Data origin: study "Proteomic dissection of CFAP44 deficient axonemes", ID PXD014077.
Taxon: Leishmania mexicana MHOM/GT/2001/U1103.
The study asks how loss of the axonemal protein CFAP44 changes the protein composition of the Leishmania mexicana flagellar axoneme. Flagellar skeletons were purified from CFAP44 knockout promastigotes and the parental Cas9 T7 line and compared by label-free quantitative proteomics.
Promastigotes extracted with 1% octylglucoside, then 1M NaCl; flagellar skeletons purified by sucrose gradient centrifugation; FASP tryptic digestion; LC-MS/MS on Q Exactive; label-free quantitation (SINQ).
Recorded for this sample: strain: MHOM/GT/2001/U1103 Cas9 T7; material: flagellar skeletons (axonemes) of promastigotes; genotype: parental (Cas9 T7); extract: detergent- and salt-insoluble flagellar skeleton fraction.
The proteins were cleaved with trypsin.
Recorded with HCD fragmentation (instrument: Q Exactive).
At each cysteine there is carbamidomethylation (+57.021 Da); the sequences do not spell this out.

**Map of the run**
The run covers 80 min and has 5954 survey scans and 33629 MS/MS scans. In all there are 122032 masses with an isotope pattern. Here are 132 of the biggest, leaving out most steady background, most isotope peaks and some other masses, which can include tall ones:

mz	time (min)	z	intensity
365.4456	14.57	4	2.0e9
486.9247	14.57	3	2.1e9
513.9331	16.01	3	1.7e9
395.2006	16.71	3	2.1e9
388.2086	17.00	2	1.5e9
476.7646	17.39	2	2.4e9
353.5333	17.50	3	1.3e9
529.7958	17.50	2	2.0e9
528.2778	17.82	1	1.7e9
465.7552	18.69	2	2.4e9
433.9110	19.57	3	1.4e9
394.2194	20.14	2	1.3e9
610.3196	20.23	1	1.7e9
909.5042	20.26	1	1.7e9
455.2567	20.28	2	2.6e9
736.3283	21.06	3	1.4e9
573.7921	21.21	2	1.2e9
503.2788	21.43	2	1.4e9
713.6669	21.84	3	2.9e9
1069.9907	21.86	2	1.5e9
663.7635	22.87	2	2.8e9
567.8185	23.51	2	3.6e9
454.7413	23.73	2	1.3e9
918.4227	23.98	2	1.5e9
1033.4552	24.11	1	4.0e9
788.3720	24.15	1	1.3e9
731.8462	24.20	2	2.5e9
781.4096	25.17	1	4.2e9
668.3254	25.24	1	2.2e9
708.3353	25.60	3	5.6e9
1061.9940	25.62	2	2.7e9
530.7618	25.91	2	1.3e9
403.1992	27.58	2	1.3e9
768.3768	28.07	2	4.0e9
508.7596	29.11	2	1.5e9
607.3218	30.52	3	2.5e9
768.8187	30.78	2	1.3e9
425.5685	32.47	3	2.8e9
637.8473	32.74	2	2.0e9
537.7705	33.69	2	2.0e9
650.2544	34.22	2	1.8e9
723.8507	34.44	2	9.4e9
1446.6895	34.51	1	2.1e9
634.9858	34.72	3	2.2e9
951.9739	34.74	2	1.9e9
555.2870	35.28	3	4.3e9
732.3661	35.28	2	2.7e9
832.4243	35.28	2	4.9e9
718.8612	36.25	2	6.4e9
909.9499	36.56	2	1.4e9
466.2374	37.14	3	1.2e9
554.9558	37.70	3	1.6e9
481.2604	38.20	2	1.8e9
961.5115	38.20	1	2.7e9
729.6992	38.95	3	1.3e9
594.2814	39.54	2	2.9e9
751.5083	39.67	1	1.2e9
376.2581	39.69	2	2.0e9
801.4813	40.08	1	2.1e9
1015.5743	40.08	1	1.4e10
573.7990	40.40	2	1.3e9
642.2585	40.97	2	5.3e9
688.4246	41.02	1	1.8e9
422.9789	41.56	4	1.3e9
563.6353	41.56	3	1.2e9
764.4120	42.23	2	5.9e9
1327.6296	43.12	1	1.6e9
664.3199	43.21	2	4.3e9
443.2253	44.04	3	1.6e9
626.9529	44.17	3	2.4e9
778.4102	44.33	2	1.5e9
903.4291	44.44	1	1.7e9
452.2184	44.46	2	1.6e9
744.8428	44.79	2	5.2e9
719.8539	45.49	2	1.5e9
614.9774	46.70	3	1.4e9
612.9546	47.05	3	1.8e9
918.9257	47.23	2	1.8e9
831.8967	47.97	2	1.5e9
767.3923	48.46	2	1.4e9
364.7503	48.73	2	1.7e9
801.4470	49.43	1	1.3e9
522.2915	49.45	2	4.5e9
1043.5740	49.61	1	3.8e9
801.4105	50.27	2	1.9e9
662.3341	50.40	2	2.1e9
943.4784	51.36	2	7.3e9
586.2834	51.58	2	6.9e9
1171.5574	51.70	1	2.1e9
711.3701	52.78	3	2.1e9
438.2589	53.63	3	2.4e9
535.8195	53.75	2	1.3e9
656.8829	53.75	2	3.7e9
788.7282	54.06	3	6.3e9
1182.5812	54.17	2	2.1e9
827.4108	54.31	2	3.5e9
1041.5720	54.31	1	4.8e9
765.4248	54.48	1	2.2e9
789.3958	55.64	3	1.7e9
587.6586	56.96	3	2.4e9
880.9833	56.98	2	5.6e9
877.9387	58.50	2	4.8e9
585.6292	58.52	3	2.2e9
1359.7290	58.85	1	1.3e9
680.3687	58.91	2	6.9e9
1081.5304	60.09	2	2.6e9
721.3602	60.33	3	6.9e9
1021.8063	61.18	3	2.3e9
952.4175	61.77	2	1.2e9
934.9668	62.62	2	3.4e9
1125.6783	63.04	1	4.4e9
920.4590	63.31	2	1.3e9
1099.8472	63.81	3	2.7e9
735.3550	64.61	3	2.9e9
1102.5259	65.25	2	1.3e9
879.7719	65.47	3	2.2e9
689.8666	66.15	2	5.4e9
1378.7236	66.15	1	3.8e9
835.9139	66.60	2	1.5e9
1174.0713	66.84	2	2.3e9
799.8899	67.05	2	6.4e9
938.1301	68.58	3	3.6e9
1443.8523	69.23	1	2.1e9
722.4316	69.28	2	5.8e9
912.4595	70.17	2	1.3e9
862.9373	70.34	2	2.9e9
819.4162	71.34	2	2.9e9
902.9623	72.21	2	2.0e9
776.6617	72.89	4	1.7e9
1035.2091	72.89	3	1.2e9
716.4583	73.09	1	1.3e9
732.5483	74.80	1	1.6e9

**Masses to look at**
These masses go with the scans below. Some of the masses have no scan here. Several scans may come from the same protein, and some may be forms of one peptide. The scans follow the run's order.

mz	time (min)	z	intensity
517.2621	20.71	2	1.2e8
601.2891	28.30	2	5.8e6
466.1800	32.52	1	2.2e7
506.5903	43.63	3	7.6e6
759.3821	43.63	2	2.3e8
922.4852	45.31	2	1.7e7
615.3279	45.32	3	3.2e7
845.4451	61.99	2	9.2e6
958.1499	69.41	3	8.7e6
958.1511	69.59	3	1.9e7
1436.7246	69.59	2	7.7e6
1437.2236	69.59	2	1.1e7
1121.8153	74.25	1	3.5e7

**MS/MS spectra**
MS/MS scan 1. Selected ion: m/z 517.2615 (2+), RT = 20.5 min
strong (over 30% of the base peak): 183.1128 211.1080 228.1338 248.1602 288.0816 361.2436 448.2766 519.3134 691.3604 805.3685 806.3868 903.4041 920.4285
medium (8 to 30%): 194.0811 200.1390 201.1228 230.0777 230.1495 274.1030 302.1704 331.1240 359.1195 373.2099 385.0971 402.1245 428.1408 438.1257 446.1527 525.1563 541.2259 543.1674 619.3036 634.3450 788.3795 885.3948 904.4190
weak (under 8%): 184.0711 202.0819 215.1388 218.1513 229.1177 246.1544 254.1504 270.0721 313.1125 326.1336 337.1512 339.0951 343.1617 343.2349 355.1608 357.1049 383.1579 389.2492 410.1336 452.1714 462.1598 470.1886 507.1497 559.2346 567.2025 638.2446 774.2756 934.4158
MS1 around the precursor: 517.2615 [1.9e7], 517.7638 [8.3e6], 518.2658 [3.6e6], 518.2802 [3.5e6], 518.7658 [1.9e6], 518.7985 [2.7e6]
Suggested sequence: LNDGDASLTK, probability 0.99
Protein: Paraflagellar rod component (LMXM_36_4230, E9ATK7)
Assigned peaks:
183.1128 → int. SL-H2O
200.1390 → a2
201.1228 → int. SL
202.0819 → int. ND-CO
211.1080 → b2-NH3
215.1388 → int. LT
228.1338 → b2
230.0777 → int. ND
230.1495 → y2-H2O
248.1602 → y2
274.1030 → int. DAS
288.0816 → int. DGD
302.1704 → int. SLT
326.1336 → b3-NH3
331.1240 → int. GDAS
343.1617 → b3
343.2349 → y3-H2O
359.1195 → int. DGDA
361.2436 → y3
373.2099 → int. ASLT
383.1579 → b4-NH3
402.1245 → int. NDGD
448.2766 → y4
519.3134 → y5
634.3450 → y6
691.3604 → y7
788.3795 → y8-H2O
806.3868 → y8
903.4041 → y9-NH3
920.4285 → y9

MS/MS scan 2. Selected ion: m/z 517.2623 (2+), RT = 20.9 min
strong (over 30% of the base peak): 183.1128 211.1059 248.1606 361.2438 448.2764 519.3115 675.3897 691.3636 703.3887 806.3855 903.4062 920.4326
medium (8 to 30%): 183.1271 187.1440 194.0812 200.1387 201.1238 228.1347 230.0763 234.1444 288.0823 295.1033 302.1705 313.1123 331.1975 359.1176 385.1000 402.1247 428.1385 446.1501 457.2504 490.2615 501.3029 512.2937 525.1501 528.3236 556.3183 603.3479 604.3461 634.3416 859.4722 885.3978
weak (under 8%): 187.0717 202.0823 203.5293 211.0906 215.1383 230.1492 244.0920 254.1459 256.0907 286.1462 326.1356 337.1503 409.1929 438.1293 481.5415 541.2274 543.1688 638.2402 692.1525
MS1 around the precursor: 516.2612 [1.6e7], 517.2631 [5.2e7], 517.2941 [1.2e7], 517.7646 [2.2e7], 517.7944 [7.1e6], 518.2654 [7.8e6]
Same precursor as scan 1 and at about the same time. Recurring here: scan 1's y2, y3, y4, y5, y6, y7, y8 and y9.
Suggested sequence: LNDGDASLTK, probability 0.99
Protein: Paraflagellar rod component (LMXM_36_4230, E9ATK7)
Assigned peaks:
183.1128 → int. SL-H2O
187.0717 → int. DA
187.1440 → int. LT-CO
200.1387 → a2
201.1238 → int. SL
202.0823 → int. ND-CO
211.1059 → b2-NH3
215.1383 → int. LT
228.1347 → b2
230.0763 → int. ND
230.1492 → y2-H2O
244.0920 → int. GDA
248.1606 → y2
288.0823 → int. DGD
302.1705 → int. SLT
326.1356 → b3-NH3
359.1176 → int. DGDA
361.2438 → y3
402.1247 → int. NDGD
448.2764 → y4
501.3029 → y5-H2O
519.3115 → y5
634.3416 → y6
691.3636 → y7
806.3855 → y8
903.4062 → y9-NH3
920.4326 → y9

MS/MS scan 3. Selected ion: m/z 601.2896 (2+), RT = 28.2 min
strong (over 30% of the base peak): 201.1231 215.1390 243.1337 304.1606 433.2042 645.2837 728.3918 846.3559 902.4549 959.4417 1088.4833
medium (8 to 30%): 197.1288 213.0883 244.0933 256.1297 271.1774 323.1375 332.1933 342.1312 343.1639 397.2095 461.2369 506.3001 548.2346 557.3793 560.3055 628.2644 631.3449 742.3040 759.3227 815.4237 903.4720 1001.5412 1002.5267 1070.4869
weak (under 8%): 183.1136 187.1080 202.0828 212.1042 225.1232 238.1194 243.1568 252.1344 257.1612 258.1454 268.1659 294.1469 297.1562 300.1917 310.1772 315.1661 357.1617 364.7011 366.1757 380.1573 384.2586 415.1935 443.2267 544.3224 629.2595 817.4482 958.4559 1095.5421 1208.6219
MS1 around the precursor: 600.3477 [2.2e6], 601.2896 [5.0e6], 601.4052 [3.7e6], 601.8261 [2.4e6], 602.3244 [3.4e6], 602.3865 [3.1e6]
Suggested sequence: IELSNPDEER, probability 0.99
Protein: Paraflagellar rod component (LMXM_36_4230, E9ATK7)
Assigned peaks:
183.1136 → int. LS-H2O
201.1231 → int. LS
202.0828 → int. SN
212.1042 → int. NP
213.0883 → int. PD
215.1390 → a2
225.1232 → b2-H2O
243.1337 → b2
297.1562 → int. LSN-H2O
304.1606 → y2
315.1661 → int. LSN
342.1312 → int. PDE
415.1935 → y3-H2O
433.2042 → y3
548.2346 → y4
645.2837 → y5
742.3040 → y6-NH3
759.3227 → y6
846.3559 → y7
959.4417 → y8
1088.4833 → y9

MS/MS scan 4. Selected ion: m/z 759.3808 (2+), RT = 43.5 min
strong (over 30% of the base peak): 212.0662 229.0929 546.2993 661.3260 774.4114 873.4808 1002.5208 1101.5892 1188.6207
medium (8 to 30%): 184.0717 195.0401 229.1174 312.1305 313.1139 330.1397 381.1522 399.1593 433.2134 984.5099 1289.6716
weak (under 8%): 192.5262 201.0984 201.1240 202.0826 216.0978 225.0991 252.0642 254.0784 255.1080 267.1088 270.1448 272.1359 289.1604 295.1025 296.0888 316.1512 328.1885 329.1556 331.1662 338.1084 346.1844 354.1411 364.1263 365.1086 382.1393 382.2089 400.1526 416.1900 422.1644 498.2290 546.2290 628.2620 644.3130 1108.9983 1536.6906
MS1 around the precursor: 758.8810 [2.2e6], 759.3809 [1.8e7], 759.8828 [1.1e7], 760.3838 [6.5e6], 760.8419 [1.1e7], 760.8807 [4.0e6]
Suggested sequence: NNTSVEVIDLSGNR, probability 0.99
Protein: Paraflagellar rod component (LMXM_36_4230, E9ATK7)
Assigned peaks:
201.0984 → a2
201.1240 → int. LS
212.0662 → b2-NH3
216.0978 → int. NT
229.0929 → b2
229.1174 → int. VE
272.1359 → y2-NH3
289.1604 → y2
312.1305 → b3-H2O
313.1139 → b3-NH3
316.1512 → int. SVE
328.1885 → int. VEV
329.1556 → y3-NH3
330.1397 → b3
346.1844 → y3
399.1593 → b4-H2O
416.1900 → y4-NH3
433.2134 → y4
498.2290 → b5-H2O
546.2993 → y5
628.2620 → b6-NH3
661.3260 → y6
774.4114 → y7
873.4808 → y8
984.5099 → y9-H2O
1002.5208 → y9
1101.5892 → y10
1188.6207 → y11
1289.6716 → y12

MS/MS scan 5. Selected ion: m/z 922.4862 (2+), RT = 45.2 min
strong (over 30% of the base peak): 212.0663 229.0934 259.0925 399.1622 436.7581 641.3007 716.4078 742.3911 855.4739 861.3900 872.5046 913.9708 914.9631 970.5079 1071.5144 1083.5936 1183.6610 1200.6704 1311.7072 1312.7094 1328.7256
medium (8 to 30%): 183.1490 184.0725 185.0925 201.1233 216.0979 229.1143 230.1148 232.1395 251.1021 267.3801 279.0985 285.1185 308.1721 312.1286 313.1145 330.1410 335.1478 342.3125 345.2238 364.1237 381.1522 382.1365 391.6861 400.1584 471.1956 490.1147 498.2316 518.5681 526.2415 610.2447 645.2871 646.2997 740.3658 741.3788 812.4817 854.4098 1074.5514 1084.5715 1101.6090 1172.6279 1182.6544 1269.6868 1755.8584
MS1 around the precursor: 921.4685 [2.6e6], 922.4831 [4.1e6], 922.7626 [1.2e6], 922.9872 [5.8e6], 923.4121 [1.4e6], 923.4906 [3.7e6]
Against scan 4, the neutral mass is about 326.21 Da heavier. Recurring here: that scan's b2 and b3. Moved by the same mass: scan 4's y5 to 872.5046 (y8 here), y9 to 1328.7256 (y12 here).
Suggested sequence: NNTSVEVIDLSGNRIGR, probability 0.90
Protein: Paraflagellar rod component (LMXM_36_4230, E9ATK7)
Assigned peaks:
201.1233 → int. LS
212.0663 → b2-NH3
216.0979 → int. NT
229.0934 → b2
232.1395 → y2
312.1286 → b3-H2O
313.1145 → b3-NH3
330.1410 → b3
345.2238 → y3
399.1622 → b4-H2O
436.7581 → y8++
498.2316 → b5-H2O
645.2871 → b6
741.3788 → b14-H2O++
742.3911 → y7-NH3
855.4739 → y8-NH3
872.5046 → y8
913.9708 → precursor-NH3++
970.5079 → y9-NH3
1083.5936 → y10-NH3
1182.6544 → y11-NH3
1311.7072 → y12-NH3
1312.7094 → y12-NH3 M+1
1328.7256 → y12

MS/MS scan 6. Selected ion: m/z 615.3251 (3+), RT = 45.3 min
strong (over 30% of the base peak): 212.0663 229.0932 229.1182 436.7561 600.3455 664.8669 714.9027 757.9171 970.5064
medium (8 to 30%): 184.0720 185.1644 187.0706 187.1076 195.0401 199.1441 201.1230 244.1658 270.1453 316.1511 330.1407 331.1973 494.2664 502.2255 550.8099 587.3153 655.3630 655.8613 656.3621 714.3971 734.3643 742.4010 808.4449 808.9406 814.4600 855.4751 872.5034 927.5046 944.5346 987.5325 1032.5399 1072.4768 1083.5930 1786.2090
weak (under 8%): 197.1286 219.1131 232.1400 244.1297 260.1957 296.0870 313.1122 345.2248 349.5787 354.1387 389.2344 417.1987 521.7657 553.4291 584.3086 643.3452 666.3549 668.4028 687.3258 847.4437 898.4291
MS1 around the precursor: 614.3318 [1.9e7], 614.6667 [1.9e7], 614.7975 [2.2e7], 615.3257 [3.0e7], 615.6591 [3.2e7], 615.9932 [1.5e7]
The same neutral mass as scan 5, at another charge and at about the same time. Shared peaks include scan 5's b2, b3, y2, y3, y8 and y8++.
Suggested sequence: NNTSVEVIDLSGNRIGR, probability 0.99
Protein: Paraflagellar rod component (LMXM_36_4230, E9ATK7)
Assigned peaks:
187.1076 → int. SV
201.1230 → int. LS
212.0663 → b2-NH3
229.0932 → b2
229.1182 → int. VE
232.1400 → y2
313.1122 → b3-NH3
316.1511 → int. SVE
330.1407 → b3
345.2248 → y3
417.1987 → int. TSVE
436.7561 → y8++
494.2664 → y9++
550.8099 → y10++
600.3455 → y11++
655.3630 → y6-NH3
655.8613 → y12-H2O++
656.3621 → y12-H2O++ M+1
664.8669 → y12++
714.3971 → y13++
714.9027 → y13++ M+1
742.4010 → y7-NH3
757.9171 → y14++
808.4449 → y15++
855.4751 → y8-NH3
872.5034 → y8
970.5064 → y9-NH3
987.5325 → y9
1083.5930 → y10-NH3

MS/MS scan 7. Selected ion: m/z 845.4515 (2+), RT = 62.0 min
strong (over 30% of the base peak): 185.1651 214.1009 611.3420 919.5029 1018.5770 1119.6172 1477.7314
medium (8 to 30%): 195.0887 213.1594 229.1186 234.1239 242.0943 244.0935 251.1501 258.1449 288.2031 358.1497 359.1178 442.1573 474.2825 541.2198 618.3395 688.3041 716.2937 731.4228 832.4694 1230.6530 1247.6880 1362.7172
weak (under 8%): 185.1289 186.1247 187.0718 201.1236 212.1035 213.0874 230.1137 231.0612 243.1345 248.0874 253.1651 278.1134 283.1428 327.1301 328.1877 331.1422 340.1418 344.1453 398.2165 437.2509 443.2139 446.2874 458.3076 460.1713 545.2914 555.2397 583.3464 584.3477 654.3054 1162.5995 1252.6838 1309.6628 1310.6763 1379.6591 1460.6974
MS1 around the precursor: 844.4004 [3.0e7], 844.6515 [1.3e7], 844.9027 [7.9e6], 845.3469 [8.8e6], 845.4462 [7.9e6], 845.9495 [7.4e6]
Suggested sequence: VIDDQTVSTICAVLR, probability 0.90
Protein: Paraflagellar rod component (LMXM_36_4230, E9ATK7)
Assigned peaks:
185.1651 → a2
201.1236 → int. TV
212.1035 → int. QT-H2O
213.1594 → b2
229.1186 → int. ID
230.1137 → int. QT
231.0612 → int. DD
244.0935 → int. DQ
288.2031 → y2
328.1877 → b3
331.1422 → int. CAV
344.1453 → int. IDD
359.1178 → int. DDQ
443.2139 → b4
458.3076 → y4
618.3395 → y5
654.3054 → b6-H2O
731.4228 → y6
832.4694 → y7
919.5029 → y8
1018.5770 → y9
1119.6172 → y10
1230.6530 → y11-NH3
1247.6880 → y11
1362.7172 → y12
1460.6974 → y13-NH3
1477.7314 → y13

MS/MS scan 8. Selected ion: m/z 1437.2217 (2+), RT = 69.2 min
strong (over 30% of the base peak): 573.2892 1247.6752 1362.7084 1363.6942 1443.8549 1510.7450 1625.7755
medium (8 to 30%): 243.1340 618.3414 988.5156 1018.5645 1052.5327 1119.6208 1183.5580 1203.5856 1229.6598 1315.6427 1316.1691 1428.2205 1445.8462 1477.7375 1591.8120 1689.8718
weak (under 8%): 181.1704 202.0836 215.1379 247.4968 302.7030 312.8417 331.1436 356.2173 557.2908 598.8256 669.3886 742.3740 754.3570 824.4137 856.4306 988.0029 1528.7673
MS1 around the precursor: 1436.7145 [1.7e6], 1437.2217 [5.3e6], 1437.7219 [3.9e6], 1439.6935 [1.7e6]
Suggested sequence: IELSNPDEERVIDDQTVSTICAVLR selected as M+1, probability 0.99
Protein: Paraflagellar rod component (LMXM_36_4230, E9ATK7)
Assigned peaks:
202.0836 → int. SN
215.1379 → a2
243.1340 → b2
331.1436 → int. CAV
356.2173 → b3
557.2908 → b5
618.3414 → y5
988.0029 → y17++
1018.5645 → y9
1052.5327 → y18++
1119.6208 → y10
1183.5580 → b10
1229.6598 → y11-H2O
1247.6752 → y11
1315.6427 → y23++
1362.7084 → y12
1428.2205 → precursor-NH3++
1477.7375 → y13
1510.7450 → b13
1625.7755 → b14
1689.8718 → y15

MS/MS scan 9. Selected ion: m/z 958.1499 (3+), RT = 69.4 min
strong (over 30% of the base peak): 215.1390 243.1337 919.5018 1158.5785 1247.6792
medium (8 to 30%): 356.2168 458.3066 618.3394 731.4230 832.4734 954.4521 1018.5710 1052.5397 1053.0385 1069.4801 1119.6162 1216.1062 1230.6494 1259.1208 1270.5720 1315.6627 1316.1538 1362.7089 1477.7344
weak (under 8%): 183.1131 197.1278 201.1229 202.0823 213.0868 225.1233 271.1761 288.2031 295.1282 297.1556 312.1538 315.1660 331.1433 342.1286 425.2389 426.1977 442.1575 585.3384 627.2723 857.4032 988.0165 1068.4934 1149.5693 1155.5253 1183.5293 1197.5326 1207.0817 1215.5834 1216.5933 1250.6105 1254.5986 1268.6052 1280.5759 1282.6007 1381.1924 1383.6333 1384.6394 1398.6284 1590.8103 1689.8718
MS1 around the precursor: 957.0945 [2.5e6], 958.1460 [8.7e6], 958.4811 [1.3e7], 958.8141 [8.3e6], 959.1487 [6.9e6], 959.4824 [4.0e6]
Against scan 7, the neutral mass is about 1182.54 Da heavier. Recurring here: scan 7's y6, y7, y8, y9, y10, y11, y12 and y13.
Suggested sequence: IELSNPDEERVIDDQTVSTICAVLR, probability 0.99
Protein: Paraflagellar rod component (LMXM_36_4230, E9ATK7)
Assigned peaks:
183.1131 → int. LS-H2O
201.1229 → int. LS
202.0823 → int. SN
213.0868 → int. PD
215.1390 → a2
225.1233 → b2-H2O
243.1337 → b2
271.1761 → y2-NH3
288.2031 → y2
297.1556 → int. LSN-H2O
315.1660 → int. LSN
331.1433 → int. CAV
342.1286 → int. PDE
356.2168 → b3
425.2389 → b4-H2O
458.3066 → y4
618.3394 → y5
627.2723 → int. PDEER
731.4230 → y6
832.4734 → y7
919.5018 → y8
988.0165 → y17++
1018.5710 → y9
1052.5397 → y18++
1053.0385 → y18++ M+1
1119.6162 → y10
1149.5693 → y20-H2O++
1158.5785 → y20++
1207.0817 → y21-NH3++
1215.5834 → y21++
1230.6494 → y11-NH3
1247.6792 → y11
1250.6105 → y22-NH3++
1259.1208 → y22++
1315.6627 → y23++
1316.1538 → y23++ M+1
1362.7089 → y12
1477.7344 → y13
1590.8103 → y14
1689.8718 → y15

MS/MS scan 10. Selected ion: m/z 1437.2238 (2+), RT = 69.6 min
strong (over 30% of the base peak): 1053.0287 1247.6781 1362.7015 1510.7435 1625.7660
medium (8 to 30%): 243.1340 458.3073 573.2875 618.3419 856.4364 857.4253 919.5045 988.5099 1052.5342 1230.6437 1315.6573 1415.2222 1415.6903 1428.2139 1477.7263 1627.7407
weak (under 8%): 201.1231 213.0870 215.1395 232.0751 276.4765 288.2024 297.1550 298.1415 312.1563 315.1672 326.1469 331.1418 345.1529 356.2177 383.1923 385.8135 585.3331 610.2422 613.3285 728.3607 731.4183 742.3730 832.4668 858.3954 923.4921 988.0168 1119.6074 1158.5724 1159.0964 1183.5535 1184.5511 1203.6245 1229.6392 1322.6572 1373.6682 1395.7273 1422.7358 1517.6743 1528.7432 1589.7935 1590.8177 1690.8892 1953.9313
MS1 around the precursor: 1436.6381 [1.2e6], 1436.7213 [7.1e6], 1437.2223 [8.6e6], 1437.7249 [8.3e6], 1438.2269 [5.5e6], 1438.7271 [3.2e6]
Suggested sequence: IELSNPDEERVIDDQTVSTICAVLR selected as M+1, probability 0.99
Protein: Paraflagellar rod component (LMXM_36_4230, E9ATK7)
Assigned peaks:
201.1231 → int. LS
213.0870 → int. PD
215.1395 → a2
232.0751 → int. CA
243.1340 → b2
288.2024 → y2
297.1550 → int. LSN-H2O
315.1672 → int. LSN
331.1418 → int. CAV
356.2177 → b3
458.3073 → y4
618.3419 → y5
731.4183 → y6
832.4668 → y7
919.5045 → y8
923.4921 → y16++
988.0168 → y17++
988.5099 → y17++ M+1
1052.5342 → y18++
1053.0287 → y18++ M+1
1119.6074 → y10
1158.5724 → y20++
1183.5535 → b10
1184.5511 → b10 M+1
1230.6437 → y11-NH3
1247.6781 → y11
1315.6573 → y23++
1362.7015 → y12
1395.7273 → b12
1428.2139 → precursor-NH3++
1477.7263 → y13
1510.7435 → b13
1590.8177 → y14
1625.7660 → b14
1953.9313 → b17

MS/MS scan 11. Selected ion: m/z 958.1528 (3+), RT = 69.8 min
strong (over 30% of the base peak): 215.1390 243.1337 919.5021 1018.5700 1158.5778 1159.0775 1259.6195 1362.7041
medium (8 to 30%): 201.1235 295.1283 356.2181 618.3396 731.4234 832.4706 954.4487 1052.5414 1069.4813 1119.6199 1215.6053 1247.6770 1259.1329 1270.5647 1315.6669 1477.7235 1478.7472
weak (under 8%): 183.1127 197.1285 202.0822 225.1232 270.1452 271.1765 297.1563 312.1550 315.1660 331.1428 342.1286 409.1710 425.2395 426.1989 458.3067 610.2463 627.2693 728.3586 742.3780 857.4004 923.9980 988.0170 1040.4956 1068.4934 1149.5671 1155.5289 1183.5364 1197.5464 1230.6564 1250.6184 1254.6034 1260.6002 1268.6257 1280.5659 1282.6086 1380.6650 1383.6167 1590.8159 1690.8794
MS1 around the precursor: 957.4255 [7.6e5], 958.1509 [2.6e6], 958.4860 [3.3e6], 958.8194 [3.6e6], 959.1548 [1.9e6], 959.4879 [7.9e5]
Same precursor as scan 9 and at about the same time. Recurring here: scan 9's y12, y13, y14, y17++, y18++, y20++, y21++ and y23++.
Suggested sequence: IELSNPDEERVIDDQTVSTICAVLR, probability 0.99
Protein: Paraflagellar rod component (LMXM_36_4230, E9ATK7)
Assigned peaks:
183.1127 → int. LS-H2O
201.1235 → int. LS
202.0822 → int. SN
215.1390 → a2
225.1232 → b2-H2O
243.1337 → b2
271.1765 → y2-NH3
297.1563 → int. LSN-H2O
315.1660 → int. LSN
331.1428 → int. CAV
342.1286 → int. PDE
356.2181 → b3
425.2395 → b4-H2O
458.3067 → y4
618.3396 → y5
627.2693 → int. PDEER
731.4234 → y6
832.4706 → y7
919.5021 → y8
988.0170 → y17++
1018.5700 → y9
1052.5414 → y18++
1119.6199 → y10
1149.5671 → y20-H2O++
1158.5778 → y20++
1159.0775 → y20++ M+1
1215.6053 → y21++
1230.6564 → y11-NH3
1247.6770 → y11
1315.6669 → y23++
1362.7041 → y12
1477.7235 → y13
1590.8159 → y14

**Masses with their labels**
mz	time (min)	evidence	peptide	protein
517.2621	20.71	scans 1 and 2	LNDGDASLTK	Paraflagellar rod component (E9ATK7)
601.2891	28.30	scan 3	IELSNPDEER	Paraflagellar rod component (E9ATK7)
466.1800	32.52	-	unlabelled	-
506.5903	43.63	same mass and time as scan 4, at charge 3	NNTSVEVIDLSGNR	Paraflagellar rod component (E9ATK7)
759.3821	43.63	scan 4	NNTSVEVIDLSGNR	Paraflagellar rod component (E9ATK7)
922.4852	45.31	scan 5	NNTSVEVIDLSGNRIGR	Paraflagellar rod component (E9ATK7)
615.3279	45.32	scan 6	NNTSVEVIDLSGNRIGR	Paraflagellar rod component (E9ATK7)
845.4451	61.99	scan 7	VIDDQTVSTICAVLR	Paraflagellar rod component (E9ATK7)
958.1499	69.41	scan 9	IELSNPDEERVIDDQTVSTICAVLR	Paraflagellar rod component (E9ATK7)
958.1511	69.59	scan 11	IELSNPDEERVIDDQTVSTICAVLR	Paraflagellar rod component (E9ATK7)
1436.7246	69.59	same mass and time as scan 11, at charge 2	IELSNPDEERVIDDQTVSTICAVLR	Paraflagellar rod component (E9ATK7)
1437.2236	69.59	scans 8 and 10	IELSNPDEERVIDDQTVSTICAVLR selected as M+1	Paraflagellar rod component (E9ATK7)
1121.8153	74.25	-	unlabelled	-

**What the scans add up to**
- Scans 1, 2, 3, 4, 5, 6, 7, 8, 9, 10 and 11: 6 peptides of Paraflagellar rod component (LMXM_36_4230, E9ATK7). These scans cover residues 612-663 of its 1079 residues.